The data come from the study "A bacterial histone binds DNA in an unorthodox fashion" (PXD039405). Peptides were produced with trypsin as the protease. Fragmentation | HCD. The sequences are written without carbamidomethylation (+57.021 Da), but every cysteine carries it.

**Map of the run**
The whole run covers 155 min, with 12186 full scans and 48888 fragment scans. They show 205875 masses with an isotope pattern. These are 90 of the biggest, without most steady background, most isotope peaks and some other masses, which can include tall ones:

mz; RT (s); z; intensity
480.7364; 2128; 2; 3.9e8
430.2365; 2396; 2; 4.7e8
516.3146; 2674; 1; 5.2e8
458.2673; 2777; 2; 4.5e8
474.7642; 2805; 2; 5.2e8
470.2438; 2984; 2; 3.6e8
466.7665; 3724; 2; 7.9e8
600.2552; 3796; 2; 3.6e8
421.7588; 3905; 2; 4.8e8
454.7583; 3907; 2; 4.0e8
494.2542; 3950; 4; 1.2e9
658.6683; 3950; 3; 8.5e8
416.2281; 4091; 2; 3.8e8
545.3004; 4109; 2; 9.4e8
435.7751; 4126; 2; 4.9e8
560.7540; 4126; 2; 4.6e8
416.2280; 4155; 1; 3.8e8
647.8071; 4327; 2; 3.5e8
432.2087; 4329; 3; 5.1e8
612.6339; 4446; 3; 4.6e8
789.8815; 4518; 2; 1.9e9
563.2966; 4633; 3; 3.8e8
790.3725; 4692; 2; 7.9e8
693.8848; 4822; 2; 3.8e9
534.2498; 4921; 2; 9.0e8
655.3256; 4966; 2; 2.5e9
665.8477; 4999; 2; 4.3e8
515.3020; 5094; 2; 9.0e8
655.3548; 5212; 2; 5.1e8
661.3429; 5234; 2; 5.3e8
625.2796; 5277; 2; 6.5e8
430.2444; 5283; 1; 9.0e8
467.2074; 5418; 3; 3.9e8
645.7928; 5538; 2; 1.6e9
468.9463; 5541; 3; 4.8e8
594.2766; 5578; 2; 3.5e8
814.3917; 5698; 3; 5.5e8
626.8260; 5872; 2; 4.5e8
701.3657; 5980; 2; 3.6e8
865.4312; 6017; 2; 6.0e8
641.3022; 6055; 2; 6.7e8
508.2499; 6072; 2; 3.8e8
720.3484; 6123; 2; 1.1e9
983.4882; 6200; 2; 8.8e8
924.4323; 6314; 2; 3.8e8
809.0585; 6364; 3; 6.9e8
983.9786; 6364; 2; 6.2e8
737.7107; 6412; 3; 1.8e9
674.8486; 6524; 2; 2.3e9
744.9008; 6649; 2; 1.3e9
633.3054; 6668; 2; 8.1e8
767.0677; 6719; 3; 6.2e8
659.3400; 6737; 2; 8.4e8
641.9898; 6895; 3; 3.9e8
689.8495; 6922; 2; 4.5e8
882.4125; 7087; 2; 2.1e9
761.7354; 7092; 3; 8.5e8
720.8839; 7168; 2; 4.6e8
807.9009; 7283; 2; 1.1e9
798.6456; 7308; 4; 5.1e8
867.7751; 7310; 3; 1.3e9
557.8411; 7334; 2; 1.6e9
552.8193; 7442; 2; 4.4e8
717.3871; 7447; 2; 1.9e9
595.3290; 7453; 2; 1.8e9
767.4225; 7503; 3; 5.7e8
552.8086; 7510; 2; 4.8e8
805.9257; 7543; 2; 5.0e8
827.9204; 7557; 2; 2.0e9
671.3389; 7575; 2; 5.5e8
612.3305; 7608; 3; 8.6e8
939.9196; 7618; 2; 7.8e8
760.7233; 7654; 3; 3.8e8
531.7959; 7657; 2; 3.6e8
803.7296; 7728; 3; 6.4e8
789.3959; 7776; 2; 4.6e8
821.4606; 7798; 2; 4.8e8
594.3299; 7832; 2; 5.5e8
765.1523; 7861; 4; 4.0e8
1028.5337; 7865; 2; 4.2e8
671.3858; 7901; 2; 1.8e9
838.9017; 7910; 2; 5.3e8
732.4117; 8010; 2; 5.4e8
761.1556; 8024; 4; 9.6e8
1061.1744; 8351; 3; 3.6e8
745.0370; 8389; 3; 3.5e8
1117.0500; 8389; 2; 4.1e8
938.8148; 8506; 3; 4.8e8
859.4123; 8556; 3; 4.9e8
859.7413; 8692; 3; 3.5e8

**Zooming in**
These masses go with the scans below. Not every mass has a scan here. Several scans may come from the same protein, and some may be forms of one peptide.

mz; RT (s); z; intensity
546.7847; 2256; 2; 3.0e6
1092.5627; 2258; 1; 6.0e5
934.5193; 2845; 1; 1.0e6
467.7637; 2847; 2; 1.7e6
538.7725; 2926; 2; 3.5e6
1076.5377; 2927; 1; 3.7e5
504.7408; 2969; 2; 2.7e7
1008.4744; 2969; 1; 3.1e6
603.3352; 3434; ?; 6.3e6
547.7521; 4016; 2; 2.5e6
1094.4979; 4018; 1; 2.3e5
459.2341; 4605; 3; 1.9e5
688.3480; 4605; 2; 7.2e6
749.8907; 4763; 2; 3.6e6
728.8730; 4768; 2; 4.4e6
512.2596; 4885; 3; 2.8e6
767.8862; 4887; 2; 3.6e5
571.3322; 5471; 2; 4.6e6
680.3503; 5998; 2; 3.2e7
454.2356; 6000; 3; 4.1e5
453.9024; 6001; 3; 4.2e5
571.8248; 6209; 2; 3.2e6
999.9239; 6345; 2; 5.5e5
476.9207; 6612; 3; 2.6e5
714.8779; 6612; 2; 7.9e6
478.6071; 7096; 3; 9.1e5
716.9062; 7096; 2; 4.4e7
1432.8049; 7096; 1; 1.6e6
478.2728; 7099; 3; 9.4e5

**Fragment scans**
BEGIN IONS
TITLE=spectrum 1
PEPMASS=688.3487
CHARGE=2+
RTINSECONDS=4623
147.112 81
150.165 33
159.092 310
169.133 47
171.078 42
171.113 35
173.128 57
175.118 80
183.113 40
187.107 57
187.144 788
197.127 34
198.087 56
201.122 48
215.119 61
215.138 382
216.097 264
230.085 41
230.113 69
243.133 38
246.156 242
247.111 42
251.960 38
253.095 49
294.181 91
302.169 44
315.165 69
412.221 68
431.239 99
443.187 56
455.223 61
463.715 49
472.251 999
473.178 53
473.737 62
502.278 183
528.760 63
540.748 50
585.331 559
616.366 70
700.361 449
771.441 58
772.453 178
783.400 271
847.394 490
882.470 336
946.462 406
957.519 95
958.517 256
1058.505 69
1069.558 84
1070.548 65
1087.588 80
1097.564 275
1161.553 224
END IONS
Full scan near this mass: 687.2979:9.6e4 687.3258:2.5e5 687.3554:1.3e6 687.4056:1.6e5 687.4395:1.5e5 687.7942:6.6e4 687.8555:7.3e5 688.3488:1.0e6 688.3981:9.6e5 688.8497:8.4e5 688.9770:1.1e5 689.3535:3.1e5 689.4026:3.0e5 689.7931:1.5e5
Labelled peaks: 175.118 -> y1 | 246.156 -> y2 | 472.251 -> y4 | 585.331 -> y5 | 700.361 -> y6 | 847.394 -> y7 | 946.462 -> y8 | 473.737 -> y8++ | 1161.553 -> y10 | 215.138 -> b2 | 302.169 -> b3 | 455.223 -> y4-NH3 | 783.400 -> y7-CH4SO | 882.470 -> y8-CH4SO | 528.760 -> y9-H2O++ | 197.127 -> b2-H2O | 412.221 -> b4-H2O | 187.144 -> a2 | 173.128 -> internal-LS-CO | 183.113 -> internal-LS-H2O | 198.087 -> internal-SQ-H2O | 201.122 -> internal-LS | 216.097 -> internal-SQ | 247.111 -> internal-VM(+15.99) | 315.165 -> internal-SQV
Likeliest peptide: TLSQVM(+15.99)DIPEAR, 99%
Source protein: NADH dehydrogenase I chain E (nuoE, Q6MIR6)

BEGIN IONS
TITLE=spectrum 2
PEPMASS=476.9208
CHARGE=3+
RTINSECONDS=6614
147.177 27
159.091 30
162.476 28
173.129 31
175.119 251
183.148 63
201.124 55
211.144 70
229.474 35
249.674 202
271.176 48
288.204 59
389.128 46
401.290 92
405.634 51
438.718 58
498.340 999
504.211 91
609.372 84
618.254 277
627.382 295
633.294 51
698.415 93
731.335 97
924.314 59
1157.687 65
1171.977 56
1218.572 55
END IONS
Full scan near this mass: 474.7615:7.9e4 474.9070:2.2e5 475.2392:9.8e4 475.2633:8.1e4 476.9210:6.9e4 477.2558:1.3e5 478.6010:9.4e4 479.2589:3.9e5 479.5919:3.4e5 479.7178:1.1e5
Labelled peaks: 175.119 -> y1 | 288.204 -> y2 | 401.290 -> y3 | 498.340 -> y4 | 249.674 -> y4++ | 627.382 -> y5 | 698.415 -> y6 | 504.211 -> b4 | 618.254 -> b5 | 731.335 -> b6 | 271.176 -> y2-NH3 | 609.372 -> y5-H2O | 183.148 -> internal-PL-CO | 211.144 -> internal-PL
Likeliest peptide: NPYENLAEPLIR, 99%
Source protein: Uncharacterized protein (Bd1160, Q6MNS7)

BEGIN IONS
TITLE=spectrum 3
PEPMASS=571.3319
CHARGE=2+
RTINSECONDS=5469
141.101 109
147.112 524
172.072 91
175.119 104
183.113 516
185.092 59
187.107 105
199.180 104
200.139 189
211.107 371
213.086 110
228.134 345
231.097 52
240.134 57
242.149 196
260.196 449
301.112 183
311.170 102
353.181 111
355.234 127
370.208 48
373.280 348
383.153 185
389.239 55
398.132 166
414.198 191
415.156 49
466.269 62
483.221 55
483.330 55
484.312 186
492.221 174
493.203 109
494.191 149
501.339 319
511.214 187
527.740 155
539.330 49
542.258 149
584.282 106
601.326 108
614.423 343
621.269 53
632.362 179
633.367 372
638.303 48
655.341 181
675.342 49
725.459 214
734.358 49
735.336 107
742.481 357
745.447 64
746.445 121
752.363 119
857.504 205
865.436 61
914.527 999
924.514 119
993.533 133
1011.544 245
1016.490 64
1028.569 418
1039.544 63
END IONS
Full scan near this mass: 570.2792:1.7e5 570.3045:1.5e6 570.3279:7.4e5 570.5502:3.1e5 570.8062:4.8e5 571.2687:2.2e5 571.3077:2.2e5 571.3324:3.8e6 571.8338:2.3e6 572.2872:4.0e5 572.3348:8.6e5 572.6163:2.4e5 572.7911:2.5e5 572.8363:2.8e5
Labelled peaks: 147.112 -> y1 | 260.196 -> y2 | 373.280 -> y3 | 501.339 -> y4 | 614.423 -> y5 | 742.481 -> y6 | 857.504 -> y7 | 914.527 -> y8 | 1028.569 -> y9 | 228.134 -> b2 | 483.330 -> y4-H2O | 484.312 -> y4-NH3 | 725.459 -> y6-NH3 | 1011.544 -> y9-NH3 | 211.107 -> b2-NH3 | 383.153 -> b4-NH3 | 511.214 -> b5-NH3 | 865.436 -> b8-NH3 | 200.139 -> a2 | 172.072 -> internal-NG | 242.149 -> internal-QL | 301.112 -> internal-GDQ | 355.234 -> internal-LQI | 370.208 -> internal-QLQ | 414.198 -> internal-GDQL | 415.156 -> internal-NGDQ
Likeliest peptide: LNGDQLQILK, 99%
Source protein: Uncharacterized protein (Bd1160, Q6MNS7)

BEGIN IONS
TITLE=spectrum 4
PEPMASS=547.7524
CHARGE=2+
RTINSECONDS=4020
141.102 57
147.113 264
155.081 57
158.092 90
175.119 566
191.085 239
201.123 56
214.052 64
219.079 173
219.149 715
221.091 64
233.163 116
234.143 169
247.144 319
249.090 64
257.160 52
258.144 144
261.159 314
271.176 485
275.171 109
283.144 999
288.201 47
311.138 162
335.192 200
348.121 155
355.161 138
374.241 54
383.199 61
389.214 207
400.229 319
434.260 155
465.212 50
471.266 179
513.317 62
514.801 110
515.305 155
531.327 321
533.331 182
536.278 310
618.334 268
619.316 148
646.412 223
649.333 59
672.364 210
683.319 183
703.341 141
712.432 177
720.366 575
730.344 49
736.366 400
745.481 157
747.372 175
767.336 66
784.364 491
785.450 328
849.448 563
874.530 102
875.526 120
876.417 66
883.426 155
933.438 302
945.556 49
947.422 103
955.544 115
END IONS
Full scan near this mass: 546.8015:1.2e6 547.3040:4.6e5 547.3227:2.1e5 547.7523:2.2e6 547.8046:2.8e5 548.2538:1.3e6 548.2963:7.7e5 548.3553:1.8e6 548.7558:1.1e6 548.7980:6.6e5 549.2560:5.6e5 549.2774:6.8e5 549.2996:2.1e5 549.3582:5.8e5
Labelled peaks: 147.113 -> y1 | 275.171 -> y2 | 389.214 -> y3 | 536.278 -> y4 | 683.319 -> y5 | 784.364 -> y6 | 947.422 -> y7 | 311.138 -> b2 | 257.160 -> y2-H2O | 258.144 -> y2-NH3 | 619.316 -> y5-CH4SO | 720.366 -> y6-CH4SO | 767.336 -> y6-NH3 | 883.426 -> y7-CH4SO | 465.212 -> y7-H2O++ | 283.144 -> a2
Likeliest peptide: FYTM(+15.99)FNQK, 99%
Source protein: NADH dehydrogenase I chain E (nuoE, Q6MIR6)

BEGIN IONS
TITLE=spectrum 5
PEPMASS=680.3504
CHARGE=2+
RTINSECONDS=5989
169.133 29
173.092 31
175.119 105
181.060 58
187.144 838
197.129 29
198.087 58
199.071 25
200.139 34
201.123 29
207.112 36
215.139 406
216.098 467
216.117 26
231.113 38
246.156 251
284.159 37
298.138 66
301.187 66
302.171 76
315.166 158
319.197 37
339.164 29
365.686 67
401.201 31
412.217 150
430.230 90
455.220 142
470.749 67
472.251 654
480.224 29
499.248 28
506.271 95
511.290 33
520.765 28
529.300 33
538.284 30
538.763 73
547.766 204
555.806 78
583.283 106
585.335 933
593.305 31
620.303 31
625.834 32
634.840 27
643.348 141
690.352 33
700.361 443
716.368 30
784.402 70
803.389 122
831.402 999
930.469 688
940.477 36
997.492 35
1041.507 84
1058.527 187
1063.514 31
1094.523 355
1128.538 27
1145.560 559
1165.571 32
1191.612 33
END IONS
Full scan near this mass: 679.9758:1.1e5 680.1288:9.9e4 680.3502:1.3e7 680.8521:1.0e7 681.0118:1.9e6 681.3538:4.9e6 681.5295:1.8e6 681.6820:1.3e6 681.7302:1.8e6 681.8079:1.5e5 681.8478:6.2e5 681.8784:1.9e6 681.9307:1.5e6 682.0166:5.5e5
Against scan 1, the neutral mass is about 16.00 Da lighter. The peaks in common include that scan's b2, b3, y1, y2, y4, y5 and y6. Shifted by that mass: scan 1's y7 to 831.402, y8 to 930.469, y10 to 1145.560.
Labelled peaks: 175.119 -> y1 | 246.156 -> y2 | 472.251 -> y4 | 585.335 -> y5 | 700.361 -> y6 | 831.402 -> y7 | 930.469 -> y8 | 1058.527 -> y9 | 1145.560 -> y10 | 215.139 -> b2 | 302.171 -> b3 | 430.230 -> b4 | 529.300 -> b5 | 455.220 -> y4-NH3 | 1041.507 -> y9-NH3 | 520.765 -> y9-H2O++ | 1128.538 -> y10-NH3 | 197.129 -> b2-H2O | 284.159 -> b3-H2O | 412.217 -> b4-H2O | 511.290 -> b5-H2O | 187.144 -> a2 | 198.087 -> internal-SQ-H2O | 201.123 -> internal-LS | 216.098 -> internal-SQ | 298.138 -> internal-PEA | 315.166 -> internal-SQV
Likeliest peptide: TLSQVMDIPEAR, 99%
Source protein: NADH dehydrogenase I chain E (nuoE, Q6MIR6)

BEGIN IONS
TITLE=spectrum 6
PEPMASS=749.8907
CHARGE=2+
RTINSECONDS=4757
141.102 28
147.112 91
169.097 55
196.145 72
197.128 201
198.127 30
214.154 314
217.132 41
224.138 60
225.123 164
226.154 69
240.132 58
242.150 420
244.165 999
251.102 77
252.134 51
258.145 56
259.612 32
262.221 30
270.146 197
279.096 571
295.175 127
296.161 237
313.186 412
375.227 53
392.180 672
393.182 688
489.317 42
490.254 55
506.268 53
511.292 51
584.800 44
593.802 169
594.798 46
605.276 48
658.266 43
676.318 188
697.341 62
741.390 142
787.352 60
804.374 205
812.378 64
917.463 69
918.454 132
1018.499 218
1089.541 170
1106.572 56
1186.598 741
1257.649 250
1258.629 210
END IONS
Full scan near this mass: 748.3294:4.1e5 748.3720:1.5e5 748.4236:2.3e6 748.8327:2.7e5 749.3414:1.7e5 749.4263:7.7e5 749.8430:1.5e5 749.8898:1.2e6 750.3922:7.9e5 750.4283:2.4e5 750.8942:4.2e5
Labelled peaks: 147.112 -> y1 | 375.227 -> y3 | 490.254 -> y4 | 605.276 -> y5 | 676.318 -> y6 | 804.374 -> y7 | 917.463 -> y8 | 1018.499 -> y9 | 1089.541 -> y10 | 1186.598 -> y11 | 593.802 -> y11++ | 1257.649 -> y12 | 242.150 -> b2 | 313.186 -> b3 | 258.145 -> y2-H2O | 787.352 -> y7-NH3 | 584.800 -> y11-H2O++ | 224.138 -> b2-H2O | 225.123 -> b2-NH3 | 295.175 -> b3-H2O | 296.161 -> b3-NH3 | 214.154 -> a2 | 741.390 -> precursor-NH3++ | 141.102 -> internal-AP-CO | 169.097 -> internal-AP | 240.132 -> internal-APA | 252.134 -> internal-PAT-H2O | 270.146 -> internal-PAT | 511.292 -> internal-PATLQ
Likeliest peptide: QLAPATLQADDVEK, 99%
Source protein: Uncharacterized protein (Bd2530, Q6MK80)

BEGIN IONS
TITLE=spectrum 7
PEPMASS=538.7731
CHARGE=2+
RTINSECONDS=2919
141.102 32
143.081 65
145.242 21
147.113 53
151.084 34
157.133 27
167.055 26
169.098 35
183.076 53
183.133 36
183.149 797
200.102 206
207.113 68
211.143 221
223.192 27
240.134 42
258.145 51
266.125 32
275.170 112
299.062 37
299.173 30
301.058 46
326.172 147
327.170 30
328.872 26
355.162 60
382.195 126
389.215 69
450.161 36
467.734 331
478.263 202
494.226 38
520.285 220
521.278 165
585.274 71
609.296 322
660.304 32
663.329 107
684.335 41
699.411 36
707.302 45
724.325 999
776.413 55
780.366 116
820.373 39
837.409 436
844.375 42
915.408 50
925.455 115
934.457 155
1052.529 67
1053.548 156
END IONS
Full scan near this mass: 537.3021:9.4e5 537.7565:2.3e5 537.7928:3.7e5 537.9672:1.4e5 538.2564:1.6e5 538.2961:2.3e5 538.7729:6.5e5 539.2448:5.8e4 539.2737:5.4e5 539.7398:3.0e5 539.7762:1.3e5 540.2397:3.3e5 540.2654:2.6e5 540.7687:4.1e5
Labelled peaks: 147.113 -> y1 | 275.170 -> y2 | 389.215 -> y3 | 609.296 -> y5 | 724.325 -> y6 | 837.409 -> y7 | 934.457 -> y8 | 467.734 -> y8++ | 143.081 -> b2 | 240.134 -> b3 | 258.145 -> y2-NH3 | 707.302 -> y6-NH3 | 820.373 -> y7-NH3 | 141.102 -> internal-AP-CO | 169.098 -> internal-AP | 183.149 -> internal-PI-CO | 211.143 -> internal-PI | 326.172 -> internal-PID | 450.161 -> internal-DGYN
Likeliest peptide: AAPIDGYNQK, 99%
Source protein: Uncharacterized protein (Bd1160, Q6MNS7)

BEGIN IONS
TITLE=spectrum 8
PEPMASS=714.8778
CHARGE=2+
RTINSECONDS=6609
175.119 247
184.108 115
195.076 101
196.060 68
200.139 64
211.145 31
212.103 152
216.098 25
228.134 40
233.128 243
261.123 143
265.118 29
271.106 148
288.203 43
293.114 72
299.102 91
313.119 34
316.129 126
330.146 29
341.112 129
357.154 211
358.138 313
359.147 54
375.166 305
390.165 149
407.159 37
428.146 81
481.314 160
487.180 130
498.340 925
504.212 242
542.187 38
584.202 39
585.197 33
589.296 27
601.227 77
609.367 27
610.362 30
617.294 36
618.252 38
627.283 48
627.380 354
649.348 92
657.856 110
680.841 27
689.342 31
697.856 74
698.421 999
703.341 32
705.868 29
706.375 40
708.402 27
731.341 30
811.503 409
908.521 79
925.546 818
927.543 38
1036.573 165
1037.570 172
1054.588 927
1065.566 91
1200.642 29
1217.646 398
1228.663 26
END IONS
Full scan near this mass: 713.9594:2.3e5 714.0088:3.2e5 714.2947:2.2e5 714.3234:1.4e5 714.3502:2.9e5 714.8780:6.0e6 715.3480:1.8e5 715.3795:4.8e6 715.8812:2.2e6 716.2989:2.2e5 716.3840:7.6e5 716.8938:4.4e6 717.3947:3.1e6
Same neutral mass as scan 2, at another charge and at about the same time. Shared peaks include scan 2's b4, b5, b6, y1, y2, y4, y5 and y6.
Labelled peaks: 175.119 -> y1 | 288.203 -> y2 | 498.340 -> y4 | 627.380 -> y5 | 698.421 -> y6 | 811.503 -> y7 | 925.546 -> y8 | 1054.588 -> y9 | 1217.646 -> y10 | 657.856 -> y11++ | 212.103 -> b2 | 375.166 -> b3 | 504.212 -> b4 | 618.252 -> b5 | 731.341 -> b6 | 481.314 -> y4-NH3 | 609.367 -> y5-H2O | 610.362 -> y5-NH3 | 908.521 -> y8-NH3 | 1036.573 -> y9-H2O | 1037.570 -> y9-NH3 | 649.348 -> y11-NH3++ | 195.076 -> b2-NH3 | 357.154 -> b3-H2O | 358.138 -> b3-NH3 | 487.180 -> b4-NH3 | 601.227 -> b5-NH3 | 184.108 -> a2 | 703.341 -> a6 | 705.868 -> precursor-H2O++ | 200.139 -> internal-NL-CO | 211.145 -> internal-PL | 228.134 -> internal-NL | 233.128 -> internal-PY-CO | 261.123 -> internal-PY | 265.118 -> internal-YE-CO | 293.114 -> internal-YE | 390.165 -> internal-PYE | 617.294 -> internal-PYENL | 706.375 -> precursor-H2O++ M+1
Likeliest peptide: NPYENLAEPLIR, 99%
Source protein: Uncharacterized protein (Bd1160, Q6MNS7)

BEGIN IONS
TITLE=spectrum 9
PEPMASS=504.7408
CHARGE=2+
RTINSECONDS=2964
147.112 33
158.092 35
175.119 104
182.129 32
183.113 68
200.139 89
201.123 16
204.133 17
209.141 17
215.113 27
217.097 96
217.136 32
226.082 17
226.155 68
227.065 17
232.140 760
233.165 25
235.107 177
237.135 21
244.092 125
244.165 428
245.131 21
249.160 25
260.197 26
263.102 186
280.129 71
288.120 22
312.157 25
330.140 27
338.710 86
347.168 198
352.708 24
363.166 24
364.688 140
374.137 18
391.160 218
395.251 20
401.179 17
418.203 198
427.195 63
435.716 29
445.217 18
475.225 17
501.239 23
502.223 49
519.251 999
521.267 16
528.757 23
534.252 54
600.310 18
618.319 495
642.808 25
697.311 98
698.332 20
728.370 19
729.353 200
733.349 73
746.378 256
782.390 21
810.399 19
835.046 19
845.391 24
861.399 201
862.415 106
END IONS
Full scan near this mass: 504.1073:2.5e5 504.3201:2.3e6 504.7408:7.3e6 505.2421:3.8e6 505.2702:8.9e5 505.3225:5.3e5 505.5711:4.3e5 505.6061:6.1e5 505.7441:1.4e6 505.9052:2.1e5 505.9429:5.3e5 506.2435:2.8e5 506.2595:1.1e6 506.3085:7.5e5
Labelled peaks: 175.119 -> y1 | 232.140 -> y2 | 347.168 -> y3 | 418.203 -> y4 | 519.251 -> y5 | 618.319 -> y6 | 746.378 -> y7 | 861.399 -> y8 | 263.102 -> b2 | 391.160 -> b3 | 158.092 -> y1-NH3 | 215.113 -> y2-NH3 | 330.140 -> y3-NH3 | 401.179 -> y4-NH3 | 501.239 -> y5-H2O | 502.223 -> y5-NH3 | 600.310 -> y6-H2O | 728.370 -> y7-H2O | 729.353 -> y7-NH3 | 364.688 -> y7-H2O++ | 374.137 -> b3-NH3 | 235.107 -> a2 | 363.166 -> a3 | 183.113 -> internal-VT-H2O | 201.123 -> internal-VT | 244.092 -> internal-DQ | 288.120 -> internal-TAD
Likeliest peptide: FDQVTADGR, 99%
Source protein: NADH dehydrogenase I chain E (nuoE, Q6MIR6)

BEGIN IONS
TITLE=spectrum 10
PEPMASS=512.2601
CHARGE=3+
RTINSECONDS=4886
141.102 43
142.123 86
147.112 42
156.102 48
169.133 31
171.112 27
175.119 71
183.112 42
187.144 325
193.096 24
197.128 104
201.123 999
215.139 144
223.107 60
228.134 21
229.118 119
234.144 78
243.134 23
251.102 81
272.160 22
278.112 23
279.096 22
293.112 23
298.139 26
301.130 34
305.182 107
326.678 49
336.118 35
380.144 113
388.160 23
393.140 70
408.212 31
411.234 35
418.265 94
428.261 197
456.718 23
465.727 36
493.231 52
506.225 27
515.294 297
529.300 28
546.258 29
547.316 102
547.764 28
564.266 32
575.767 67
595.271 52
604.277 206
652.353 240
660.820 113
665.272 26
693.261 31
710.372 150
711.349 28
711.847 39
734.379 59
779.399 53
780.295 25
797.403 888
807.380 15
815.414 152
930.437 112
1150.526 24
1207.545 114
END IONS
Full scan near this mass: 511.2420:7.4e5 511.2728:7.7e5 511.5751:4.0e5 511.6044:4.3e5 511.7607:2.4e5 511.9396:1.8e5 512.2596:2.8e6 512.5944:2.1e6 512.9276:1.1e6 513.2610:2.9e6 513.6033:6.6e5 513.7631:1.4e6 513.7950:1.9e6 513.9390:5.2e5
Labelled peaks: 175.119 -> y1 | 428.261 -> y4 | 515.294 -> y5 | 652.353 -> y6 | 326.678 -> y6++ | 815.414 -> y7 | 408.212 -> y7++ | 930.437 -> y8 | 465.727 -> y8++ | 1150.526 -> y10 | 575.767 -> y10++ | 1207.545 -> y11 | 604.277 -> y11++ | 660.820 -> y12++ | 711.349 -> y13++ | 215.139 -> b2 | 411.234 -> y4-NH3 | 797.403 -> y7-H2O | 456.718 -> y8-H2O++ | 595.271 -> y11-H2O++ | 197.128 -> b2-H2O | 187.144 -> a2 | 171.112 -> internal-LG | 228.134 -> internal-LGG | 251.102 -> internal-YD-CO | 272.160 -> internal-TLG | 278.112 -> internal-GGY | 279.096 -> internal-YD | 301.130 -> internal-YH | 336.118 -> internal-GYD | 388.160 -> internal-YHS | 393.140 -> internal-GGYD | 711.847 -> y13++ M+1
Likeliest peptide: ITLGGYDYHSPGVR, 99%
Source protein: Uncharacterized protein (Bd2530, Q6MK80)

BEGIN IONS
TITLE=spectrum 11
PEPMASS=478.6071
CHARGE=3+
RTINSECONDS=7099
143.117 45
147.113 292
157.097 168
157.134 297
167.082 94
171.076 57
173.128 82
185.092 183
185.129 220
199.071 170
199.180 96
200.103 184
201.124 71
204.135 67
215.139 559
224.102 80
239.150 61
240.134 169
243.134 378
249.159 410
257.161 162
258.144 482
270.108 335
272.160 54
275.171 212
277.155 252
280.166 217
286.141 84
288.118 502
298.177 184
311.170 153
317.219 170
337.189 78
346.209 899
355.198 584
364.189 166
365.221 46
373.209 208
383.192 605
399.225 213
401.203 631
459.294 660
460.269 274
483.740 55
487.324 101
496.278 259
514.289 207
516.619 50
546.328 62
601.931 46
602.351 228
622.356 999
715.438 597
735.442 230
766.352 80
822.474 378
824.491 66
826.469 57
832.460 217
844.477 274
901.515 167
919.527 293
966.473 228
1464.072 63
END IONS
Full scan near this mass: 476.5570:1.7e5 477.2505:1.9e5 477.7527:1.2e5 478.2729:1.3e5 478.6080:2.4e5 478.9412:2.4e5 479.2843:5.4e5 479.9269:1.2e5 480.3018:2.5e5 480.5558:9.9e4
Labelled peaks: 147.113 -> y1 | 275.171 -> y2 | 346.209 -> y3 | 459.294 -> y4 | 622.356 -> y5 | 735.442 -> y6 | 822.474 -> y7 | 919.527 -> y8 | 460.269 -> y8++ | 288.118 -> b3 | 401.203 -> b4 | 514.289 -> b5 | 257.161 -> y2-H2O | 258.144 -> y2-NH3 | 901.515 -> y8-H2O | 199.071 -> b2-H2O | 270.108 -> b3-H2O | 383.192 -> b4-H2O | 496.278 -> b5-H2O | 373.209 -> a4 | 157.097 -> internal-PS-CO | 157.134 -> internal-AI-CO | 167.082 -> internal-PS-H2O | 173.128 -> internal-SL-CO | 185.092 -> internal-PS | 185.129 -> internal-AI | 200.103 -> internal-AQ | 201.124 -> internal-SL | 249.159 -> internal-LY-CO | 272.160 -> internal-SAI | 277.155 -> internal-LY | 280.166 -> internal-IPS-H2O | 298.177 -> internal-IPS | 364.189 -> internal-SLY
Likeliest peptide: ESAIIPSLYIAQK via the M+1 peak, 99%
Source protein: NADH dehydrogenase I chain E (nuoE, Q6MIR6)

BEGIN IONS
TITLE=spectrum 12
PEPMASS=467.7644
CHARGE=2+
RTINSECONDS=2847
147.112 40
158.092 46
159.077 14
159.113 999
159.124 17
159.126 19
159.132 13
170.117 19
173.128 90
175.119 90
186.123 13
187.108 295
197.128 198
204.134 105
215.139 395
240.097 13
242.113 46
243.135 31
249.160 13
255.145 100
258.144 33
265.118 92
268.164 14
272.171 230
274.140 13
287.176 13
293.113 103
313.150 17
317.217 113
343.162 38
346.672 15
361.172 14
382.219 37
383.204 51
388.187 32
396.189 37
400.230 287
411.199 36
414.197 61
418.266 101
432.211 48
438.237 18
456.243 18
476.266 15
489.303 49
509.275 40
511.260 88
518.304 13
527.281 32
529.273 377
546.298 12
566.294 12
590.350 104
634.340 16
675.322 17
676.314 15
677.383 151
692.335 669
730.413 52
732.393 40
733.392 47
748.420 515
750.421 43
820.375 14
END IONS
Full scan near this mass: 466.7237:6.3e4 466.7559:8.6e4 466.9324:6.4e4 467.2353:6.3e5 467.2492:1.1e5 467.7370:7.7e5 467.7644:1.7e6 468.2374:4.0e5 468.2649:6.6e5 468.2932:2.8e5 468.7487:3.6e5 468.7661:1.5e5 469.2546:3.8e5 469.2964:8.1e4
Labelled peaks: 147.112 -> y1 | 204.134 -> y2 | 317.217 -> y3 | 418.266 -> y4 | 489.303 -> y5 | 590.350 -> y6 | 677.383 -> y7 | 748.420 -> y8 | 187.108 -> b2 | 258.144 -> b3 | 186.123 -> y2-H2O | 730.413 -> y8-H2O | 159.113 -> a2 | 159.077 -> internal-AS | 197.128 -> internal-TL-H2O | 215.139 -> internal-TL | 274.140 -> internal-TAT | 361.172 -> internal-STAT
Likeliest peptide: SVASTATLGK, 99%
Source protein: Uncharacterized protein (Bd2530, Q6MK80)

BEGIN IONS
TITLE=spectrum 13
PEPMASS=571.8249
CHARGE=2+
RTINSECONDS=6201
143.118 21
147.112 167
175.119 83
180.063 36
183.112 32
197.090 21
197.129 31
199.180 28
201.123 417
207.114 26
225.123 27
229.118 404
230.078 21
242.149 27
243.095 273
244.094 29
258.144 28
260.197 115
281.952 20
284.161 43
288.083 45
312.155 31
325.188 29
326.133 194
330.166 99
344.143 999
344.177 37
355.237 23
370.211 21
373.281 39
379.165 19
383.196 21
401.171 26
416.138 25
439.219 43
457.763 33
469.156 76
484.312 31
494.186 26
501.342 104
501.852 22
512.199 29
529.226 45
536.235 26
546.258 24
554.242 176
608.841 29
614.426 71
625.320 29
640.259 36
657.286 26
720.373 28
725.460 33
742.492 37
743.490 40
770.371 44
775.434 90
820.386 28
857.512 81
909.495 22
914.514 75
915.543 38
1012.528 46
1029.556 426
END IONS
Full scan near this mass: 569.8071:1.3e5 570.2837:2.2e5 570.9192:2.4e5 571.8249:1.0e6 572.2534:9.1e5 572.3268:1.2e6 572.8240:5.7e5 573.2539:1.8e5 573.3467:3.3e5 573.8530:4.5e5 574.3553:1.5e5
Against scan 3, this peptide measures about 0.99 Da heavier. Recurring here: that scan's y1, y2, y3, y4, y5, y6, y7 and y8. Moved by the same mass: scan 3's b2 to 229.118, y9 to 1029.556.
Labelled peaks: 147.112 -> y1 | 260.197 -> y2 | 373.281 -> y3 | 501.342 -> y4 | 614.426 -> y5 | 742.492 -> y6 | 857.512 -> y7 | 914.514 -> y8 | 457.763 -> y8++ | 1029.556 -> y9 | 229.118 -> b2 | 401.171 -> b4 | 529.226 -> b5 | 770.371 -> b7 | 484.312 -> y4-NH3 | 725.460 -> y6-NH3 | 1012.528 -> y9-NH3 | 512.199 -> b5-NH3 | 201.123 -> a2 | 258.144 -> a3 | 242.149 -> internal-QL | 244.094 -> internal-DQ | 288.083 -> internal-N(+0.98)GD | 355.237 -> internal-LQI | 370.211 -> internal-QLQ
Likeliest peptide: LN(+0.98)GDQLQILK, 99%
Source protein: Uncharacterized protein (Bd1160, Q6MNS7)

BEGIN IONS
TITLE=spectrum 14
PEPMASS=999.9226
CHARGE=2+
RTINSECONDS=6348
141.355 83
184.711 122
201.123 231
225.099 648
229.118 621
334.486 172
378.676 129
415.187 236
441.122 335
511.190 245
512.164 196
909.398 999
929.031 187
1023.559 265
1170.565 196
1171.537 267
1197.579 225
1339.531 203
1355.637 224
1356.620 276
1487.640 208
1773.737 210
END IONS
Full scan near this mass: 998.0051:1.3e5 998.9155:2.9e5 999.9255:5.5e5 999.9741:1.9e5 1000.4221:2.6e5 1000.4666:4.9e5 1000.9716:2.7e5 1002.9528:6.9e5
Labelled peaks: none made
Likeliest peptide: unassigned

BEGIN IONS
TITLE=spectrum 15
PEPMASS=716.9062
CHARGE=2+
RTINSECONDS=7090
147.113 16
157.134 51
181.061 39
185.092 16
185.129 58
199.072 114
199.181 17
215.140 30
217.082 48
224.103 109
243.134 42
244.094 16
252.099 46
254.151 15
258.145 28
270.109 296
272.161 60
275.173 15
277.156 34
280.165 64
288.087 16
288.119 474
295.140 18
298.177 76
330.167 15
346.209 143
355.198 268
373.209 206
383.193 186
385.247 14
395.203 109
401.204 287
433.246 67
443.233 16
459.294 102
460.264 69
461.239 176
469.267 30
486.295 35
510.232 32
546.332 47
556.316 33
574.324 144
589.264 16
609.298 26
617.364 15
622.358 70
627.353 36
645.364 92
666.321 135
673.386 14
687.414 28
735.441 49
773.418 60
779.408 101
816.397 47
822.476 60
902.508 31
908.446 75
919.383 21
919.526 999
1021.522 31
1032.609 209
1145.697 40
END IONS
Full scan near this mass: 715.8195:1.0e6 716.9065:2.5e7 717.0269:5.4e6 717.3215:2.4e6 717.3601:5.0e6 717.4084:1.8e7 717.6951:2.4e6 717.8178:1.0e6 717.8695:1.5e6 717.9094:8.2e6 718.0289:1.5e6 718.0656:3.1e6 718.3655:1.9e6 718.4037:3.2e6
Labelled peaks: 147.113 -> y1 | 275.173 -> y2 | 346.209 -> y3 | 459.294 -> y4 | 622.358 -> y5 | 735.441 -> y6 | 822.476 -> y7 | 919.526 -> y8 | 460.264 -> y8++ | 1032.609 -> y9 | 1145.697 -> y10 | 217.082 -> b2 | 288.119 -> b3 | 401.204 -> b4 | 258.145 -> y2-NH3 | 902.508 -> y8-NH3 | 199.072 -> b2-H2O | 270.109 -> b3-H2O | 383.193 -> b4-H2O | 373.209 -> a4 | 157.134 -> internal-AI-CO | 185.092 -> internal-PS | 185.129 -> internal-AI | 254.151 -> internal-SAI-H2O | 272.161 -> internal-SAI | 277.156 -> internal-LY | 280.165 -> internal-IPS-H2O | 298.177 -> internal-IPS | 385.247 -> internal-SAII | 461.239 -> internal-PSLY | 574.324 -> internal-PSLYI | 645.364 -> internal-PSLYIA
Likeliest peptide: ESAIIPSLYIAQK, 99%
Source protein: NADH dehydrogenase I chain E (nuoE, Q6MIR6)

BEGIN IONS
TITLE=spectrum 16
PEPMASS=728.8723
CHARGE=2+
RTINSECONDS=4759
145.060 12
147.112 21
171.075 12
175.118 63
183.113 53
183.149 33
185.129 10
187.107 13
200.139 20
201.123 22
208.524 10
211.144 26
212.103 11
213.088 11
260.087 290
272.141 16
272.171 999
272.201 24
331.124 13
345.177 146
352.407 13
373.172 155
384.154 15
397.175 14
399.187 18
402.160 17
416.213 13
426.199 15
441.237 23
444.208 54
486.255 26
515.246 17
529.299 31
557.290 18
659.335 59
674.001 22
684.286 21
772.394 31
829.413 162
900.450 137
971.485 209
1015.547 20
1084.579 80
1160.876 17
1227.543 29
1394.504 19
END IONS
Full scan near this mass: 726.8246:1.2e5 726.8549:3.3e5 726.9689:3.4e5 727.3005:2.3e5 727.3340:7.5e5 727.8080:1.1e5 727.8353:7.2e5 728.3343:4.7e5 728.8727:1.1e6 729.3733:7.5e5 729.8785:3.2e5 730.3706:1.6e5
Labelled peaks: 175.118 -> y1 | 272.171 -> y2 | 772.394 -> y8 | 829.413 -> y9 | 900.450 -> y10 | 1084.579 -> y12 | 145.060 -> b2 | 260.087 -> b3 | 373.172 -> b4 | 486.255 -> b5 | 557.290 -> b6 | 971.485 -> b12 | 345.177 -> a4 | 529.299 -> a6 | 185.129 -> internal-IA | 213.088 -> internal-DP
Likeliest peptide: SGDIIAAGGATGVDPR, 99%
Source protein: Uncharacterized protein (Bd2530, Q6MK80)

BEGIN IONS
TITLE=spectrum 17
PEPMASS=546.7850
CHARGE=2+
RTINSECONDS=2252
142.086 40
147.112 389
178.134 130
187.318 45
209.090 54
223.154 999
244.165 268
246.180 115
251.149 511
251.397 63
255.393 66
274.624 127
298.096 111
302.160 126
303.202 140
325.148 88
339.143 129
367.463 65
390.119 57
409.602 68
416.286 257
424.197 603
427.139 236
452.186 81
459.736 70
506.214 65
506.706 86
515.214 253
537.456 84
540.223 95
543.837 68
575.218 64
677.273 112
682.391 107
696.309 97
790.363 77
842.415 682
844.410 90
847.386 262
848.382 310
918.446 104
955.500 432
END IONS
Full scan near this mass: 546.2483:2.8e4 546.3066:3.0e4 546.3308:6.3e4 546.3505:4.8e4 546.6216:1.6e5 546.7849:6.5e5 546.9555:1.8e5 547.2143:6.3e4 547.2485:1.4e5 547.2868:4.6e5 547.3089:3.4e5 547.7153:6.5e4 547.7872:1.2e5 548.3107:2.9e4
Labelled peaks: 147.112 -> y1 | 246.180 -> y2 | 303.202 -> y3 | 416.286 -> y4 | 682.391 -> y6 | 842.415 -> y7 | 955.500 -> y8 | 251.149 -> b2 | 274.624 -> b4++ | 677.273 -> b5 | 339.143 -> b5++ | 790.363 -> b6 | 847.386 -> b7 | 424.197 -> b7++ | 223.154 -> a2 | 298.096 -> internal-CH | 427.139 -> internal-CHE | 540.223 -> internal-ICHE
Likeliest peptide: HICHELGVK, 99%
Source protein: NADH dehydrogenase I chain E (nuoE, Q6MIR6)

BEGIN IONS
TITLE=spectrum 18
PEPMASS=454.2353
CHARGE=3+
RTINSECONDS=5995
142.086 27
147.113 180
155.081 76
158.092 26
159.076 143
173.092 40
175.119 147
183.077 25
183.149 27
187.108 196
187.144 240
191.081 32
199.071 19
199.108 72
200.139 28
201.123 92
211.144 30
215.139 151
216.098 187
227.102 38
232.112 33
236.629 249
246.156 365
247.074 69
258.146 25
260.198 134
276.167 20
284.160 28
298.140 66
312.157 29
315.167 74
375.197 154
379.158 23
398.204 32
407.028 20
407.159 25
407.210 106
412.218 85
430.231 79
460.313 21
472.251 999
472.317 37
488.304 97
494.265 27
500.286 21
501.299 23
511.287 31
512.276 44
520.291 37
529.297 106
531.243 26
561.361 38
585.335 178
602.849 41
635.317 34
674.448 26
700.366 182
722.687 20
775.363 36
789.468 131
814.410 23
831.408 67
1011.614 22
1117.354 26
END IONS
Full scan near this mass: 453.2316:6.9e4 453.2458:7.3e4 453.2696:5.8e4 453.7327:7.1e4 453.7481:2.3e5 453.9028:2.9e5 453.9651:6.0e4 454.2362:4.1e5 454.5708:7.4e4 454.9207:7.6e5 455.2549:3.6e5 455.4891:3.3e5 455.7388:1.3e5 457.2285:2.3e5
Labelled peaks: 175.119 -> y1 | 246.156 -> y2 | 375.197 -> y3 | 472.251 -> y4 | 236.629 -> y4++ | 585.335 -> y5 | 700.366 -> y6 | 831.408 -> y7 | 215.139 -> b2 | 430.231 -> b4 | 529.297 -> b5 | 775.363 -> b7 | 158.092 -> y1-NH3 | 284.160 -> b3-H2O | 412.218 -> b4-H2O | 511.287 -> b5-H2O | 512.276 -> b5-NH3 | 187.144 -> a2 | 183.149 -> internal-IP-CO | 199.108 -> internal-PE-CO | 201.123 -> internal-LS | 211.144 -> internal-IP | 216.098 -> internal-SQ | 227.102 -> internal-PE | 247.074 -> internal-MD | 298.140 -> internal-PEA | 315.167 -> internal-SQV
Likeliest peptide: TLSQVMDIPEAR via the M+1 peak, 99%
Source protein: NADH dehydrogenase I chain E (nuoE, Q6MIR6)

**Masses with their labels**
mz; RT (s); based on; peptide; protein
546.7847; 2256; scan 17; HICHELGVK; nuoE
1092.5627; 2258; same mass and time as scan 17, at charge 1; HICHELGVK; nuoE
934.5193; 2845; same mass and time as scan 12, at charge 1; SVASTATLGK; Uncharacterized protein (Q6MK80)
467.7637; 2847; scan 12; SVASTATLGK; Uncharacterized protein (Q6MK80)
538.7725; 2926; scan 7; AAPIDGYNQK; Uncharacterized protein (Q6MNS7)
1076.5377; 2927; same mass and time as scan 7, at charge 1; AAPIDGYNQK; Uncharacterized protein (Q6MNS7)
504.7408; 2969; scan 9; FDQVTADGR; nuoE
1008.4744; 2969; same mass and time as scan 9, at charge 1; FDQVTADGR; nuoE
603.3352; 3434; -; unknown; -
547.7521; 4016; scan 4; FYTM(+15.99)FNQK; nuoE
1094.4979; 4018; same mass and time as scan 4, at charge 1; FYTM(+15.99)FNQK; nuoE
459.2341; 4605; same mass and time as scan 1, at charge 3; TLSQVM(+15.99)DIPEAR; nuoE
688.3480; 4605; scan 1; TLSQVM(+15.99)DIPEAR; nuoE
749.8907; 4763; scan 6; QLAPATLQADDVEK; Uncharacterized protein (Q6MK80)
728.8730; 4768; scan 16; SGDIIAAGGATGVDPR; Uncharacterized protein (Q6MK80)
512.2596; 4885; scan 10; ITLGGYDYHSPGVR; Uncharacterized protein (Q6MK80)
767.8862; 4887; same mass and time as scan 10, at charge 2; ITLGGYDYHSPGVR; Uncharacterized protein (Q6MK80)
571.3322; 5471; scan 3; LNGDQLQILK; Uncharacterized protein (Q6MNS7)
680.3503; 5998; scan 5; TLSQVMDIPEAR; nuoE
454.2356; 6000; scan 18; TLSQVMDIPEAR via the M+1 peak; nuoE
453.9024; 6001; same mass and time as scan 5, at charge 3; TLSQVMDIPEAR; nuoE
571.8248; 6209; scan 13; LN(+0.98)GDQLQILK; Uncharacterized protein (Q6MNS7)
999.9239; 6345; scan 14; unknown; -
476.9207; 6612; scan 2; NPYENLAEPLIR; Uncharacterized protein (Q6MNS7)
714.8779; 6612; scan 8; NPYENLAEPLIR; Uncharacterized protein (Q6MNS7)
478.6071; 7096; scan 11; ESAIIPSLYIAQK via the M+1 peak; nuoE
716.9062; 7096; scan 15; ESAIIPSLYIAQK; nuoE
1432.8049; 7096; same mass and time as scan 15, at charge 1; ESAIIPSLYIAQK; nuoE
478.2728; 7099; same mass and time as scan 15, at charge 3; ESAIIPSLYIAQK; nuoE

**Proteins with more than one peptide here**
- Scans 1, 4, 5, 9, 11, 15, 17 and 18: 5 peptides of NADH dehydrogenase I chain E (nuoE, Q6MIR6). These scans cover residues 25-37, 50-61, 68-75 and 101-118 of its 159 residues.
- Scans 2, 3, 7, 8 and 13: 3 peptides of Uncharacterized protein (Bd1160, Q6MNS7). These scans cover residues 504-513 and 534-555 of its 561 residues.
- Scans 6, 10, 12 and 16: 4 peptides of Uncharacterized protein (Bd2530, Q6MK80). These scans cover residues 125-134, 262-277, 318-331 and 450-463 of its 470 residues.